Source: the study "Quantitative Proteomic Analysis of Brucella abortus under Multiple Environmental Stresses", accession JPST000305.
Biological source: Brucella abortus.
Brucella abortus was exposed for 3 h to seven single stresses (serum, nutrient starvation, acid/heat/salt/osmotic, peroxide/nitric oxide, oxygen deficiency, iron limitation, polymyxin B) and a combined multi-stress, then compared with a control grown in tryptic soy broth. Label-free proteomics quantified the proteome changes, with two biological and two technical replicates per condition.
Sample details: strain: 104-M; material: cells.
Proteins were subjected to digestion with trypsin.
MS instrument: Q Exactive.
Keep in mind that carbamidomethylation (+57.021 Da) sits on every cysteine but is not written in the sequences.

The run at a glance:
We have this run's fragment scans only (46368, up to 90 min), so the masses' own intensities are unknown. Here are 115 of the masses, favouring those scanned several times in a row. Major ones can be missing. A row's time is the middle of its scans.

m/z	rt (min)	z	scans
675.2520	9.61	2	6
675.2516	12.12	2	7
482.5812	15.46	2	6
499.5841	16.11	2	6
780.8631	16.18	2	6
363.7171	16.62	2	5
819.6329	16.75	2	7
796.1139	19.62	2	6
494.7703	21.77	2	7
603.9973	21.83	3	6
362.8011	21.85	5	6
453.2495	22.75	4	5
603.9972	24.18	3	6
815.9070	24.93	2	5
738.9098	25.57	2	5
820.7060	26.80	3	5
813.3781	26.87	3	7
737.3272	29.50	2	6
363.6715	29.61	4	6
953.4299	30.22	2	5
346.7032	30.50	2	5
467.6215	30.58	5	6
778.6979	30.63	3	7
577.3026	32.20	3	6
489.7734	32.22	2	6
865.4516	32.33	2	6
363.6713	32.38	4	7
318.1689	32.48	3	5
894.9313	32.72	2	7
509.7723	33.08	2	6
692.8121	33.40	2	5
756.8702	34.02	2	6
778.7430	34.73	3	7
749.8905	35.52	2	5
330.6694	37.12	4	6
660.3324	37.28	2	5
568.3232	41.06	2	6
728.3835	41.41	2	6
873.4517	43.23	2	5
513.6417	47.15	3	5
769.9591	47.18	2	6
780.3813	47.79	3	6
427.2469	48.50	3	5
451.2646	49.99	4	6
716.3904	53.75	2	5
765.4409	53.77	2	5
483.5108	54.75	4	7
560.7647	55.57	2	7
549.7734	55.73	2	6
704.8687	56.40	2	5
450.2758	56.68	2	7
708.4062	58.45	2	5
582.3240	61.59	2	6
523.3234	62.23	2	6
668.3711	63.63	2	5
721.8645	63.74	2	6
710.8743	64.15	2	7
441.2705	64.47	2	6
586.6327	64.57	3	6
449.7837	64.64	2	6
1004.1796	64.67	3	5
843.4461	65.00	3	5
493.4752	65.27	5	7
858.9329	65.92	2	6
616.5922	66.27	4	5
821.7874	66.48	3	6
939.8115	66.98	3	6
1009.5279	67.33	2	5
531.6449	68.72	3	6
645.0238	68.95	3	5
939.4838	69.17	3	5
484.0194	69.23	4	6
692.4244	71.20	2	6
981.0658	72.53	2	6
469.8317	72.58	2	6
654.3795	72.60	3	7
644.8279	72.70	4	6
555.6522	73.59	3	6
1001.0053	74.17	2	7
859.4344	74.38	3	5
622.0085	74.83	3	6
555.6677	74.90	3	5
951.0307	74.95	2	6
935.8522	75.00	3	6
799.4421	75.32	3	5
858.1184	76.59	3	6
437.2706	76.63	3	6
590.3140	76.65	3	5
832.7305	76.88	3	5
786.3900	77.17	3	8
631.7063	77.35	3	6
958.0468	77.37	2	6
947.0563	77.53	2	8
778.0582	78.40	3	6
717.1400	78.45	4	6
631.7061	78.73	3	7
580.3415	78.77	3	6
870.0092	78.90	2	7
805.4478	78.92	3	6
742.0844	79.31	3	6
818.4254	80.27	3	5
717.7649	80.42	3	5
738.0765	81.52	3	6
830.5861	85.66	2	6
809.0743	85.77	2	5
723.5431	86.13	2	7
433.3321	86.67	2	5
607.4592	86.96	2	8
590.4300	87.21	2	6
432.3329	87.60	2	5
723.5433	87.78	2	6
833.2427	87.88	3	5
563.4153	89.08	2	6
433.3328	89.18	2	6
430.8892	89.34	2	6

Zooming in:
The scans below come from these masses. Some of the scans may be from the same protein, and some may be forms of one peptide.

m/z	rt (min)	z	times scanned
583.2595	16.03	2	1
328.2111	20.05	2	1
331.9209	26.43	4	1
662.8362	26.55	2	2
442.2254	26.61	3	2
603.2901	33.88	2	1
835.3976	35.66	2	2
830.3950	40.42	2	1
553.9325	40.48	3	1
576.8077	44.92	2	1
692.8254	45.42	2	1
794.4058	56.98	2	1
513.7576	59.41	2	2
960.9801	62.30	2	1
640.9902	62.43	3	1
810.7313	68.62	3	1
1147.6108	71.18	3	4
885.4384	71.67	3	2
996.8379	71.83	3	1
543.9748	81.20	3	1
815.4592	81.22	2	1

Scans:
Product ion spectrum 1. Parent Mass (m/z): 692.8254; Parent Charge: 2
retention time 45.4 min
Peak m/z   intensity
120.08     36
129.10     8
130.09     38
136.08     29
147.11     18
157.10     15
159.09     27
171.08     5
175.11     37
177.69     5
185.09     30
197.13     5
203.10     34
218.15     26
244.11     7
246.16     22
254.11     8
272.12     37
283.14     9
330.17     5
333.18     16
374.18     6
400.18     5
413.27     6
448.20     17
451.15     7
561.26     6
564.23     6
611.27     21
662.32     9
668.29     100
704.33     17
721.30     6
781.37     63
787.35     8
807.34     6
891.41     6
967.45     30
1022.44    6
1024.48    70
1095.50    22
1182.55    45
Peak assignments:
  147.11 y1 +K
  218.15 y2 +A
  333.18 y3 +D
  448.20 y4 +D
  611.27 y5 +Y
  668.29 y6 +G
  781.37 y7 +L
  967.45 y8 +W
  1024.48 y9 +G
  1095.50 y10 +A
  1182.55 y11 +S
  203.10 b2 +TT
  129.10 y1-H2O
  130.09 y1-NH3
  185.09 b2-H2O
  272.12 b3-H2O
  400.18 b5-H2O
  175.11 a2
  244.11 internal GW
  451.15 internal GYDD
  136.08 immonium Y
Candidate sequences: {"TTSAGWLGYDDAK": 0.99}
Protein: L-fuconate dehydratase (BruAb1_0240, Q57FD7)

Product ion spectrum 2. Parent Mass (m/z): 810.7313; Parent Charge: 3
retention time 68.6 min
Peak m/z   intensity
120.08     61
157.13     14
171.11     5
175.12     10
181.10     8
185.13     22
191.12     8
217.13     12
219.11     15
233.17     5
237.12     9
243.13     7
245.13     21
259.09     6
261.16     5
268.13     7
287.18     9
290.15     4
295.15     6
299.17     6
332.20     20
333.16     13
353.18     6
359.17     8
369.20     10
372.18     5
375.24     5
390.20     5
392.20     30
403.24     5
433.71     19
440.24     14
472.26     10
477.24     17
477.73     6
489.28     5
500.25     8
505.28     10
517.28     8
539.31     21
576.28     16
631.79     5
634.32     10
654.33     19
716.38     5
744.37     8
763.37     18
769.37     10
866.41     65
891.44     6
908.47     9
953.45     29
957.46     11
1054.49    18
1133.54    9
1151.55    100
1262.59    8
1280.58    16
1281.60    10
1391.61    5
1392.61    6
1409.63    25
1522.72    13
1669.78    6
Peak assignments:
  175.12 y1 +R
  369.20 y3 +GH
  440.24 y4 +A
  539.31 y5 +V
  654.33 y6 +D
  769.37 y7 +D
  866.41 y8 +P
  433.71 y8++
  953.45 y9 +S
  1054.49 y10 +T
  1151.55 y11 +P
  576.28 y11++
  1280.58 y12 +E
  1409.63 y13 +E
  1522.72 y14 +I
  1669.78 y15 +F
  957.46 y17++ +PF
  185.13 b2 +LA
  332.20 b3 +F
  403.24 b4 +A
  517.28 b5 +N
  908.47 b8 +PFF
  1133.54 y11-H2O
  631.79 y12-H2O++
  1391.61 y13-H2O
  1392.61 y13-NH3
  500.25 b5-NH3
  744.37 b7-NH3
  891.44 b8-NH3
  157.13 a2
  375.24 a4
  489.28 a5
  171.11 internal VA
  191.12 internal AF-CO
  217.13 internal PF-CO
  219.11 internal AF
  233.17 internal FI-CO
  243.13 internal IE
  245.13 internal PF
  259.09 internal EE
  261.16 internal FI
  290.15 internal AFA
  295.15 internal FF
  359.17 internal NPF
  372.18 internal IEE
  390.20 internal FIE
  392.20 internal PFF
  505.28 internal PFFI
  634.32 internal PFFIE
  763.37 internal PFFIEE
  120.08 immonium F
Candidate sequences: {"LAFANPFFIEEPTSPDDVAGHR": 0.99}
Protein: L-fuconate dehydratase (BruAb1_0240, Q57FD7)

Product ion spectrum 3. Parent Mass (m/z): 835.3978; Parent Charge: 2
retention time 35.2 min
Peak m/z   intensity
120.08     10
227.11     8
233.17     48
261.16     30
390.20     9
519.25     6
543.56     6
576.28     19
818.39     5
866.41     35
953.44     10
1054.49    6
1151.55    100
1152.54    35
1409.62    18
Against scan 2, the neutral mass is about 760.39 Da lighter. Recurring here: that scan's y8, y9, y10, y11, y11++ and y13.
Peak assignments:
  866.41 y8
  953.44 y9 +S
  1054.49 y10 +T
  1151.55 y11 +P
  576.28 y11++
  1409.62 y13 +EE
  261.16 b2 +FI
  390.20 b3 +E
  519.25 b4 +E
  233.17 a2
  120.08 immonium F
Candidate sequences: {"FIEEPTSPDDVAGHR": 0.90}
Protein: L-fuconate dehydratase (BruAb1_0240, Q57FD7)

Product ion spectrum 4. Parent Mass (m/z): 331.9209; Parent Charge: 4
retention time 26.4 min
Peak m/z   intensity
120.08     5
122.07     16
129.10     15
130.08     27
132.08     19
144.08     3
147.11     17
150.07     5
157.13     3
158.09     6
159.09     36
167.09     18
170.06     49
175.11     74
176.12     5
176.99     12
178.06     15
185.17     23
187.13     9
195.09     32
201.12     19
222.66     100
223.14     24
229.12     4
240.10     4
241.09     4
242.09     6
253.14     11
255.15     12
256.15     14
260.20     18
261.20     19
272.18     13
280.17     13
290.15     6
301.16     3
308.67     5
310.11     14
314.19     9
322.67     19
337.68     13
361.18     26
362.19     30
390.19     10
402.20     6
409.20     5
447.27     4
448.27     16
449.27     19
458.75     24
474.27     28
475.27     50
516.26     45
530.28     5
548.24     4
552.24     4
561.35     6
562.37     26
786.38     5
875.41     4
Peak assignments:
  222.66 y3++ +IRR
  280.17 y4++ +D
  337.68 y5++ +D
  402.20 y6++ +E
  458.75 y7++ +L
  516.26 y8++ +D
  390.19 y9+++ +H
  409.20 y10+++ +G
  158.09 y1-NH3
  314.19 y2-NH3
  786.38 y6-NH3
  129.10 a2
  310.11 internal GHD
Candidate sequences: {"VGHDLEDDIRR": 0.99}
Protein: L-fuconate dehydratase (BruAb1_0240, Q57FD7)

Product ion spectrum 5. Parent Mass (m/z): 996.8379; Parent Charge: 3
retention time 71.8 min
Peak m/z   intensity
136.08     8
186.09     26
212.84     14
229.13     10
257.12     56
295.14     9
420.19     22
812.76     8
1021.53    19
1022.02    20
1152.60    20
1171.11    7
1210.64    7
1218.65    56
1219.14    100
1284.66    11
Peak assignments:
  1152.60 y10
  1021.53 y18++
  1218.65 y22++
  186.09 b2 +NA
  257.12 b3 +A
  420.19 b4 +Y
  229.13 a3
  136.08 immonium Y
Candidate sequences: {"NAAYMPPSLPGFSIEMKPQSIAQYAFK as its M+2 isotope": 0.60}
Protein: L-fuconate dehydratase (BruAb1_0240, Q57FD7), if the peptide is right

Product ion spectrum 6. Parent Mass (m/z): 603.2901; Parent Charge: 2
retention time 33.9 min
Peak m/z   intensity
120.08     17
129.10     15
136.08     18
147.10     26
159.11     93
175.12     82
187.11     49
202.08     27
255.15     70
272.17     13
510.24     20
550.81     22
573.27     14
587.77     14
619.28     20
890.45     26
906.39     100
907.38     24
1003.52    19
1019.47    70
Peak assignments:
  175.12 y1 +R
  619.28 y4 +FHC
  906.39 y7 +GTE
  1019.47 y8 +L
  510.24 y8++
  187.11 b2 +SV
  159.11 a2
  120.08 immonium F
Candidate sequences: {"SVLGTEFHCR": 0.75}
Protein: Uncharacterized protein BruAb1_0363 (BruAb1_0363, Q57F22), if the peptide is right

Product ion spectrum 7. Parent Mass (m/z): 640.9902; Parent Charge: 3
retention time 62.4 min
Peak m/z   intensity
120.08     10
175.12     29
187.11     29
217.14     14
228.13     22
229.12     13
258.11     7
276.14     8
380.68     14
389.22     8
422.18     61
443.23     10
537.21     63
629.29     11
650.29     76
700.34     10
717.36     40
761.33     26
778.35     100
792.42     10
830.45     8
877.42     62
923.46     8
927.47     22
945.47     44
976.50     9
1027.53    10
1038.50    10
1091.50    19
Peak assignments:
  175.12 y1 +R
  422.18 y3 +SC
  537.21 y4 +D
  650.29 y5 +I
  778.35 y6 +Q
  877.42 y7 +V
  976.50 y8 +V
  1091.50 y9 +D
  276.14 b2 +QF
  389.22 b3 +I
  717.36 b7
  830.45 b8 +I
  945.47 b9 +D
  761.33 y6-NH3
  380.68 y6-H2O++
  443.23 b4-NH3
  629.29 b6-NH3
  700.34 b7-NH3
  927.47 b9-H2O
  228.13 internal VQ
  229.12 internal ID
  258.11 internal AEG
  120.08 immonium F
Candidate sequences: {"QFIAEGAIDVVQIDSCR": 0.99}
Protein: L-fuconate dehydratase (BruAb1_0240, Q57FD7)

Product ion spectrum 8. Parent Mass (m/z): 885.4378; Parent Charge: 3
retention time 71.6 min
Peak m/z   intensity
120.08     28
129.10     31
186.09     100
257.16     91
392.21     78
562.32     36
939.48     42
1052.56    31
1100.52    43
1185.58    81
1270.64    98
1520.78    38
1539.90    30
Peak assignments:
  392.21 y4
  562.32 y6 +AV
  939.48 y9 +DYV
  1052.56 y10 +I
  1270.64 y12 +SM
  1520.78 y14 +HL
  1100.52 y19++
  1185.58 y21++ +GL
  186.09 b3 +AGG
  129.10 y1-H2O
Candidate sequences: {"AGGVGLCEYVQHLSMIDYVAVSGTK": 0.90}
Protein: L-fuconate dehydratase (BruAb1_0240, Q57FD7)

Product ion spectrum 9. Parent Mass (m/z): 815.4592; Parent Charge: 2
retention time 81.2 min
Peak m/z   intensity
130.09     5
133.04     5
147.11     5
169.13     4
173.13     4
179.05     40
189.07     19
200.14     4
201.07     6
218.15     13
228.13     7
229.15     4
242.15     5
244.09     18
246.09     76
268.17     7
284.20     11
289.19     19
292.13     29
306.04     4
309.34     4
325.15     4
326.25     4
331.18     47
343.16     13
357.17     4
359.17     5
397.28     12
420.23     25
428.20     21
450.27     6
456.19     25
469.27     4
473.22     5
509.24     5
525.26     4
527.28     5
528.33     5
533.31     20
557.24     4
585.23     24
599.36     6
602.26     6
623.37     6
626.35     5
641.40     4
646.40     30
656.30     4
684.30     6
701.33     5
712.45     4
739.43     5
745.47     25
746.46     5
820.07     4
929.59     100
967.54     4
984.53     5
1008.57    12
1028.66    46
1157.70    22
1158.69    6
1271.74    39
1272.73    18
Peak assignments:
  147.11 y1 +K
  218.15 y2 +A
  289.19 y3 +A
  420.23 y4 +M
  533.31 y5 +L
  646.40 y6 +L
  745.47 y7 +V
  929.59 y9 +LA
  1028.66 y10 +V
  1157.70 y11 +E
  1271.74 y12 +N
  189.07 b2 +MG
  246.09 b3 +G
  359.17 b4 +L
  473.22 b5 +N
  602.26 b6 +E
  701.33 b7 +V
  984.53 b10 +LAV
  130.09 y1-NH3
  200.14 y2-H2O
  456.19 b5-NH3
  585.23 b6-NH3
  684.30 b7-NH3
  331.18 a4
  228.13 internal LN
  244.09 internal NE
  284.20 internal VLA
  325.15 internal NEV-H2O
  326.25 internal VLL
  343.16 internal NEV
  397.28 internal LAVL
Candidate sequences: {"MGGLNEVLAVLLMAAK": 0.99}
Protein: L-fuconate dehydratase (BruAb1_0240, Q57FD7)

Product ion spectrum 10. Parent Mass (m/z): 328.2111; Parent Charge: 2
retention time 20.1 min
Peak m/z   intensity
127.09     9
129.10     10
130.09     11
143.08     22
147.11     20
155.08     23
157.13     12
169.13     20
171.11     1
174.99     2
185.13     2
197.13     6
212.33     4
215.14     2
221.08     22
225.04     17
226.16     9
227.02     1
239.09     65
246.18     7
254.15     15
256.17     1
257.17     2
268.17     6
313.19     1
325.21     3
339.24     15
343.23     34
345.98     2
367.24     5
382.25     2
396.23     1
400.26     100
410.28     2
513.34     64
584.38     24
Peak assignments:
  147.11 y1 +K
  246.18 y2 +V
  343.23 y3 +P
  400.26 y4 +G
  513.34 y5 +I
  257.17 y5++
  584.38 y6 +A
  143.08 b2 +AA
  256.17 b3 +I
  313.19 b4 +G
  129.10 y1-H2O
  130.09 y1-NH3
  382.25 y4-H2O
  127.09 internal GP-CO
  155.08 internal GP
  157.13 internal AI-CO
  169.13 internal PV-CO
  171.11 internal IG
  185.13 internal AI
  197.13 internal PV
  254.15 internal GPV
  268.17 internal IGP
  367.24 internal IGPV
Candidate sequences: {"AAIGPVK": 0.99}
Protein: L-fuconate dehydratase (BruAb1_0240, Q57FD7)

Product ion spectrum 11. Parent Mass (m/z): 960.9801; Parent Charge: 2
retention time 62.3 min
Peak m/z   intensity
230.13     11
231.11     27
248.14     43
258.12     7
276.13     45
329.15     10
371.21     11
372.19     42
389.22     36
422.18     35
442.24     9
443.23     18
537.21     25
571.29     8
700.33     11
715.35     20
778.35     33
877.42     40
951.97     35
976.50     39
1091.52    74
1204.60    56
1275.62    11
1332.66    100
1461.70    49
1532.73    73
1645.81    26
Same neutral mass as scan 7, at another charge and at about the same time. The peaks in common include scan 7's b2, b3, y3, y4, y6, y7, y8 and y9.
Peak assignments:
  422.18 y3 +SCR
  537.21 y4 +D
  778.35 y6 +QI
  877.42 y7 +V
  976.50 y8 +V
  1091.52 y9 +D
  1204.60 y10 +I
  1275.62 y11 +A
  1332.66 y12 +G
  1461.70 y13 +E
  1532.73 y14 +A
  1645.81 y15 +I
  276.13 b2 +QF
  389.22 b3 +I
  258.12 b2-H2O
  371.21 b3-H2O
  372.19 b3-NH3
  442.24 b4-H2O
  443.23 b4-NH3
  571.29 b5-H2O
  700.33 b7-NH3
  248.14 a2
  951.97 parent-H2O++
  329.15 internal AEGA
Candidate sequences: {"QFIAEGAIDVVQIDSCR": 0.99}
Protein: L-fuconate dehydratase (BruAb1_0240, Q57FD7)

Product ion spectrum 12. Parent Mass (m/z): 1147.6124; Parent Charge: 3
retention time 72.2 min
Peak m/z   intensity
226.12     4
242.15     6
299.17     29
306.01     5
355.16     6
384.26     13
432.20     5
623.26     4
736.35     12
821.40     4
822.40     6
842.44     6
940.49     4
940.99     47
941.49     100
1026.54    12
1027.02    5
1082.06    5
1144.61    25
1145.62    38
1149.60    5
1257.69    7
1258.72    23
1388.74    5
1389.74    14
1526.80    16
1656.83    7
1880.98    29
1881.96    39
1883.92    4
Peak assignments: none
Candidate sequences: none found
Several fragments fit a peptide of similar m/z: IQGIPQEHMLPLLFIECPR, charge 2, m/z 1146.11; its peaks: b2 242.15, b3 299.17, y3 432.20, y6 821.40, y9 1144.61, y11 1388.74

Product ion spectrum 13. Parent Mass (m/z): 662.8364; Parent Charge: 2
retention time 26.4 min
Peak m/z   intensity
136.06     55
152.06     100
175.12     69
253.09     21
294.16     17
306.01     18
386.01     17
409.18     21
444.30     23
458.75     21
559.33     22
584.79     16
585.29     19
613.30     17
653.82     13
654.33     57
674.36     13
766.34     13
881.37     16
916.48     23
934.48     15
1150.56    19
Peak assignments:
  175.12 y1 +R
  444.30 y3 +IR
  559.33 y4 +D
  674.36 y5 +D
  916.48 y7 +LE
  458.75 y7++
  584.79 y9++ +HD
  613.30 y10++ +G
  294.16 b3 +VGH
  409.18 b4 +D
  766.34 b7 +LED
  881.37 b8 +D
  1150.56 b10 +IR
  653.82 parent-H2O++
  654.33 parent-NH3++
  253.09 internal HD
  585.29 y9++ M+1
Candidate sequences: {"VGHDLEDDIRR": 0.99}
Protein: L-fuconate dehydratase (BruAb1_0240, Q57FD7)

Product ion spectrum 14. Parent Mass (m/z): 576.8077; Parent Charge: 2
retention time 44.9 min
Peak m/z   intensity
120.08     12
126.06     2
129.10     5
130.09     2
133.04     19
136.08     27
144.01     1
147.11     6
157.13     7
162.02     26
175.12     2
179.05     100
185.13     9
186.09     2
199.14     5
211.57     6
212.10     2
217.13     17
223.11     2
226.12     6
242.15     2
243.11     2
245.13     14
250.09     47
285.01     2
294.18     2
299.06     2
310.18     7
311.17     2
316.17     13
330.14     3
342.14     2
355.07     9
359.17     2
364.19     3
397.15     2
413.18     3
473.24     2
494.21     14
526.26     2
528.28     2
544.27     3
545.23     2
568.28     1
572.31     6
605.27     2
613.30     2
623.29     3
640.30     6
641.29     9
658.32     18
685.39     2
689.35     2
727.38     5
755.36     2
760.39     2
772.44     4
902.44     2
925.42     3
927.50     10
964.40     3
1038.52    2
Peak assignments:
  147.11 y1 +K
  294.18 y2 +F
  528.28 y4 +YA
  727.38 y6 +AQ
  364.19 y6++
  927.50 y8 +SI
  226.12 b2 +PQ
  129.10 y1-H2O
  130.09 y1-NH3
  1038.52 y9-NH3
  120.08 immonium F
  136.08 immonium Y
Candidate sequences: {"PQSIAQYAFK": 0.65}
Protein: L-fuconate dehydratase (BruAb1_0240, Q57FD7), if the peptide is right

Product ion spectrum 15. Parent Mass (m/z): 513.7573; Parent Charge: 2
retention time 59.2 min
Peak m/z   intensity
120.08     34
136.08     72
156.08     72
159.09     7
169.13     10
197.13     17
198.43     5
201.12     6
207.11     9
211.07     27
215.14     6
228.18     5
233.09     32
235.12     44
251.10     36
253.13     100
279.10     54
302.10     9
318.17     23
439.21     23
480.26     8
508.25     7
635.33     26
Peak assignments:
  156.08 y1 +H
  253.13 y2 +P
  439.21 y3 +W
  635.33 y5 +PV
  318.17 y5++
  279.10 b2 +YD
  235.12 y2-H2O
  251.10 a2
  169.13 internal PV-CO
  197.13 internal PV
  136.08 immonium Y
  159.09 immonium W
Candidate sequences: {"YDLPVWPH": 0.99}
Protein: L-fuconate dehydratase (BruAb1_0240, Q57FD7)

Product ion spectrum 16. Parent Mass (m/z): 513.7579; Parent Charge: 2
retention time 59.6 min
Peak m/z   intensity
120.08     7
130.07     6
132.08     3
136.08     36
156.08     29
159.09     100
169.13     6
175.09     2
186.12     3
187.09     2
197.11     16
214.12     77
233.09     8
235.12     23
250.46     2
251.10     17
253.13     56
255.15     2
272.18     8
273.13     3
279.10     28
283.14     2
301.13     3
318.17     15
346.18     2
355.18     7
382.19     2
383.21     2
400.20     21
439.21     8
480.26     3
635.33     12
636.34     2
Same precursor as scan 15 and at about the same time. Recurring here: that scan's b2, y1, y2, y3, y5 and y5++.
Peak assignments:
  156.08 y1 +H
  253.13 y2 +P
  439.21 y3 +W
  635.33 y5 +PV
  318.17 y5++
  279.10 b2 +YD
  235.12 y2-H2O
  251.10 a2
  480.26 internal PVWP
  136.08 immonium Y
  159.09 immonium W
Candidate sequences: {"YDLPVWPH": 0.99}
Protein: L-fuconate dehydratase (BruAb1_0240, Q57FD7)

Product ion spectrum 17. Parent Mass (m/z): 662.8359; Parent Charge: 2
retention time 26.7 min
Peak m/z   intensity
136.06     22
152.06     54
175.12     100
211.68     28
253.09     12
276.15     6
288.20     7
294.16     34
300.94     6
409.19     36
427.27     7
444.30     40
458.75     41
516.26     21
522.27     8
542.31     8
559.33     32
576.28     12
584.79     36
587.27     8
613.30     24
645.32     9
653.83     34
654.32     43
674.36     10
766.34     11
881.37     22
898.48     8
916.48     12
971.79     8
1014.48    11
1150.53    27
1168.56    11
The same precursor as scan 13 and at about the same time. Shared peaks include scan 13's y1, y3, y4, y5, y7, y7++, y9++ and y10++.
Peak assignments:
  175.12 y1 +R
  444.30 y3 +IR
  559.33 y4 +D
  674.36 y5 +D
  916.48 y7 +LE
  458.75 y7++
  516.26 y8++ +D
  1168.56 y9 +H
  584.79 y9++
  613.30 y10++ +G
  294.16 b3 +VGH
  409.19 b4 +D
  522.27 b5 +L
  766.34 b7 +ED
  881.37 b8 +D
  1150.53 b10 +IR
  427.27 y3-NH3
  542.31 y4-NH3
  898.48 y7-H2O
  1014.48 y8-NH3
  576.28 y9-NH3++
  276.15 b3-H2O
  653.83 parent-H2O++
  654.32 parent-NH3++
  253.09 internal HD
Candidate sequences: {"VGHDLEDDIRR": 0.99}
Protein: L-fuconate dehydratase (BruAb1_0240, Q57FD7)

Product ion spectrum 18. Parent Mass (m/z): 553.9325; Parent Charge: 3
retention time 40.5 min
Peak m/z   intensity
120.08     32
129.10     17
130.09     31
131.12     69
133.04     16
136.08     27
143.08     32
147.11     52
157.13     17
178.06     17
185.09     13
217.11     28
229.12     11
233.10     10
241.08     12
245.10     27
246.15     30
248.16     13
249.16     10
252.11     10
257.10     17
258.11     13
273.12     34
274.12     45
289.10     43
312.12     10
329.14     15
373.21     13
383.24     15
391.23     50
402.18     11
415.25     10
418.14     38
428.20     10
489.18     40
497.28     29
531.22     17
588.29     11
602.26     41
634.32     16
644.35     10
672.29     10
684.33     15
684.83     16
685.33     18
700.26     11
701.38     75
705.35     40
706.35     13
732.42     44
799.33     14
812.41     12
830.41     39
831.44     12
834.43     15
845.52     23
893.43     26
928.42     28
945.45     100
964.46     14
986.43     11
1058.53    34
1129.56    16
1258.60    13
Peak assignments:
  147.11 y1 +K
  383.24 y3 +HV
  497.28 y4 +N
  644.35 y5 +F
  701.38 y6 +G
  830.41 y7 +E
  945.45 y8 +D
  1058.53 y9 +I
  1129.56 y10 +A
  1258.60 y11 +E
  274.12 b2 +LC
  402.18 b3 +Q
  531.22 b4 +E
  602.26 b5 +A
  129.10 y1-H2O
  130.09 y1-NH3
  812.41 y7-H2O
  928.42 y8-NH3
  684.83 y12-H2O++
  685.33 y12-NH3++
  229.12 internal ID
  252.11 internal NH
  258.11 internal QE
  289.10 internal CQ
  329.14 internal QEA
  418.14 internal CQE
  489.18 internal CQEA
  120.08 immonium F
  133.04 immonium C(cam)
Candidate sequences: {"LCQEAIDEGFNHVK": 0.99}
Protein: L-fuconate dehydratase (BruAb1_0240, Q57FD7)

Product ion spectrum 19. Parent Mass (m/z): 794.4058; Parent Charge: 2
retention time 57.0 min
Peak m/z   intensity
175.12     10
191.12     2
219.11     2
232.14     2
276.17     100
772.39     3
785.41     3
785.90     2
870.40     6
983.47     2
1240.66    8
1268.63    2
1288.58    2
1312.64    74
Peak assignments: none
Candidate sequences: unidentified

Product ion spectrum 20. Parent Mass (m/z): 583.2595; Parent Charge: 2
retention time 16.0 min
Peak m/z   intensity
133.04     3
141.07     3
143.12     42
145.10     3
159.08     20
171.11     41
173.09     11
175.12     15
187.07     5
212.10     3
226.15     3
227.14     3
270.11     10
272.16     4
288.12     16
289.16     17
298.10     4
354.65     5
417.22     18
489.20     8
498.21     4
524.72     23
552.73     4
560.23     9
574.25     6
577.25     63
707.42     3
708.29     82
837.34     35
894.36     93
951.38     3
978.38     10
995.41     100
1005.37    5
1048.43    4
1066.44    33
Peak assignments:
  175.12 y1 +R
  417.22 y3 +QN
  577.25 y4 +C
  708.29 y5 +M
  354.65 y5++
  837.34 y6 +E
  894.36 y7 +G
  995.41 y8 +T
  498.21 y8++
  1066.44 y9 +A
  171.11 b2 +VA
  272.16 b3 +T
  560.23 y4-NH3
  978.38 y8-NH3
  489.20 y8-H2O++
  1048.43 y9-H2O
  524.72 y9-H2O++
  143.12 a2
  574.25 parent-H2O++
  141.07 internal TG-H2O
  145.10 internal AT-CO
  159.08 internal TG
  173.09 internal AT
  187.07 internal GE
  270.11 internal TGE-H2O
  288.12 internal TGE
  133.04 immonium C(cam)
Candidate sequences: {"VATGEMCQNR": 0.99}
Protein: L-fuconate dehydratase (BruAb1_0240, Q57FD7)

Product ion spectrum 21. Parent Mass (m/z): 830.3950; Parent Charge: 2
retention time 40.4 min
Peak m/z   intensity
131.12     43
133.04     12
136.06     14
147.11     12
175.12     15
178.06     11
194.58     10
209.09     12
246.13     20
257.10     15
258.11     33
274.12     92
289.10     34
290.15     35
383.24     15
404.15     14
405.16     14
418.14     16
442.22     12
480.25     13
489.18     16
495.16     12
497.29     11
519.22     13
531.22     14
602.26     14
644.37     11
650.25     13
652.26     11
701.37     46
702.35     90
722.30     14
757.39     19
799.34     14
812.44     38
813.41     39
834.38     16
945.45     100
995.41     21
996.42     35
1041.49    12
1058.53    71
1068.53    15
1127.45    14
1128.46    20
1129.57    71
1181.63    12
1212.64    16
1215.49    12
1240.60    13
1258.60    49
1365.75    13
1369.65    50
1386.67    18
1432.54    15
The same neutral mass as scan 18, in a different charge state and at about the same time. Shared peaks include scan 18's y1, y3, y4, y6, y8, y9, y10 and y11.
Peak assignments:
  147.11 y1 +K
  383.24 y3 +HV
  497.29 y4 +N
  701.37 y6 +GF
  945.45 y8 +DE
  1058.53 y9 +I
  1129.57 y10 +A
  1258.60 y11 +E
  1386.67 y12 +Q
  274.12 b2 +LC
  531.22 b4 +QE
  602.26 b5 +A
  480.25 y4-NH3
  1041.49 y9-NH3
  1240.60 y11-H2O
  1369.65 y12-NH3
  246.13 a2
  258.11 internal QE
  289.10 internal CQ
  418.14 internal CQE
  489.18 internal CQEA
  133.04 immonium C(cam)
Candidate sequences: {"LCQEAIDEGFNHVK": 0.99}
Protein: L-fuconate dehydratase (BruAb1_0240, Q57FD7)

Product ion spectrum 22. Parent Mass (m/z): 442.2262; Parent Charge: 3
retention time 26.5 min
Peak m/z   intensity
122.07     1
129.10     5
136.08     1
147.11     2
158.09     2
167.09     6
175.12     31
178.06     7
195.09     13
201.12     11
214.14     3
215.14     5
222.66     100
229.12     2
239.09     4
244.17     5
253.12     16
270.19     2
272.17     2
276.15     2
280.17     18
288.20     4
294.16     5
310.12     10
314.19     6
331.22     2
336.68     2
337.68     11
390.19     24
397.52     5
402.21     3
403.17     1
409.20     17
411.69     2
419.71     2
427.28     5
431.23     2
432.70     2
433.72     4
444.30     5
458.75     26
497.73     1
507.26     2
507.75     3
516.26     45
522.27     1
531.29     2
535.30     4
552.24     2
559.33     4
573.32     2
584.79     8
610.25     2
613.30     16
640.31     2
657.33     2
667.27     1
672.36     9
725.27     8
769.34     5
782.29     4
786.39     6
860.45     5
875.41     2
The same neutral mass as scan 17, in a different charge state and at about the same time. Shared peaks include that scan's b5, y1, y3, y4, y7++, y8++, y9++ and y10++.
Peak assignments:
  175.12 y1 +R
  331.22 y2 +R
  444.30 y3 +I
  222.66 y3++
  559.33 y4 +D
  280.17 y4++
  337.68 y5++ +D
  402.21 y6++ +E
  458.75 y7++ +L
  516.26 y8++ +D
  584.79 y9++ +H
  390.19 y9+++
  613.30 y10++ +G
  409.20 y10+++
  294.16 b3 +VGH
  522.27 b5 +DL
  497.73 b9++
  158.09 y1-NH3
  314.19 y2-NH3
  427.28 y3-NH3
  214.14 y3-NH3++
  657.33 y5-NH3
  507.26 y8-H2O++
  507.75 y8-NH3++
  276.15 b3-H2O
  129.10 a2
  167.09 internal GH-CO
  195.09 internal GH
  201.12 internal DL-CO
  229.12 internal DL
  270.19 internal IR
Candidate sequences: {"VGHDLEDDIRR": 0.99}
Protein: L-fuconate dehydratase (BruAb1_0240, Q57FD7)

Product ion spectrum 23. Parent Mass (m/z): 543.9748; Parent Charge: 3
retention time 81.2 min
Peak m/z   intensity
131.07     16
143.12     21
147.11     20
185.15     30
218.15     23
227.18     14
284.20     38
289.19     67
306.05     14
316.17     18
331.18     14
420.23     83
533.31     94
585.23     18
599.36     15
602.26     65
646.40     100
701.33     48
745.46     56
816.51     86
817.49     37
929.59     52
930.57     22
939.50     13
Same neutral mass as scan 9, at another charge and at about the same time. The peaks in common include scan 9's y1, y2, y3, y4, y5, y6, y7 and y9.
Peak assignments:
  147.11 y1 +K
  218.15 y2 +A
  289.19 y3 +A
  420.23 y4 +M
  533.31 y5 +L
  646.40 y6 +L
  745.46 y7 +V
  816.51 y8 +A
  929.59 y9 +L
  602.26 b6
  701.33 b7 +V
  585.23 b6-NH3
  227.18 internal LL
  284.20 internal VLA
  316.17 internal LMA
Candidate sequences: {"MGGLNEVLAVLLMAAK": 0.99}
Protein: L-fuconate dehydratase (BruAb1_0240, Q57FD7)

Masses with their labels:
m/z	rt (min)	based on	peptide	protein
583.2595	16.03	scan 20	VATGEMCQNR	L-fuconate dehydratase (Q57FD7)
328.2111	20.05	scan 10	AAIGPVK	L-fuconate dehydratase (Q57FD7)
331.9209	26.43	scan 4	VGHDLEDDIRR	L-fuconate dehydratase (Q57FD7)
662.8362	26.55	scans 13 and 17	VGHDLEDDIRR	L-fuconate dehydratase (Q57FD7)
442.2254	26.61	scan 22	VGHDLEDDIRR	L-fuconate dehydratase (Q57FD7)
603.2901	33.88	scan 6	SVLGTEFHCR (uncertain)	BruAb1_0363, if the peptide is right
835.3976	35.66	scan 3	FIEEPTSPDDVAGHR	L-fuconate dehydratase (Q57FD7)
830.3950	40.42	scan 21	LCQEAIDEGFNHVK	L-fuconate dehydratase (Q57FD7)
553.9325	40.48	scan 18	LCQEAIDEGFNHVK	L-fuconate dehydratase (Q57FD7)
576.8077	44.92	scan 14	PQSIAQYAFK (uncertain)	L-fuconate dehydratase (Q57FD7), if the peptide is right
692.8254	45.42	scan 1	TTSAGWLGYDDAK	L-fuconate dehydratase (Q57FD7)
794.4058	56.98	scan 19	unlabelled	-
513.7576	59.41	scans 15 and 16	YDLPVWPH	L-fuconate dehydratase (Q57FD7)
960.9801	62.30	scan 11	QFIAEGAIDVVQIDSCR	L-fuconate dehydratase (Q57FD7)
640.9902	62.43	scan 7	QFIAEGAIDVVQIDSCR	L-fuconate dehydratase (Q57FD7)
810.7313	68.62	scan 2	LAFANPFFIEEPTSPDDVAGHR	L-fuconate dehydratase (Q57FD7)
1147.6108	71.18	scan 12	unlabelled	-
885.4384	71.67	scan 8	AGGVGLCEYVQHLSMIDYVAVSGTK	L-fuconate dehydratase (Q57FD7)
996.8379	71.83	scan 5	NAAYMPPSLPGFSIEMKPQSIAQYAFK as its M+2 isotope (uncertain)	L-fuconate dehydratase (Q57FD7), if the peptide is right
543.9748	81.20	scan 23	MGGLNEVLAVLLMAAK	L-fuconate dehydratase (Q57FD7)
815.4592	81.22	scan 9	MGGLNEVLAVLLMAAK	L-fuconate dehydratase (Q57FD7)

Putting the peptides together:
- Scans 1, 2, 3, 4, 7, 8, 9, 10, 11, 13, 15, 16, 17, 18, 20, 21, 22 and 23: 11 peptides of L-fuconate dehydratase (BruAb1_0240, Q57FD7). These scans cover residues 188-200, 204-217, 220-230, 264-285, 289-305 and 310-375 of its 425 residues. Scans 5 and 14 may belong here too.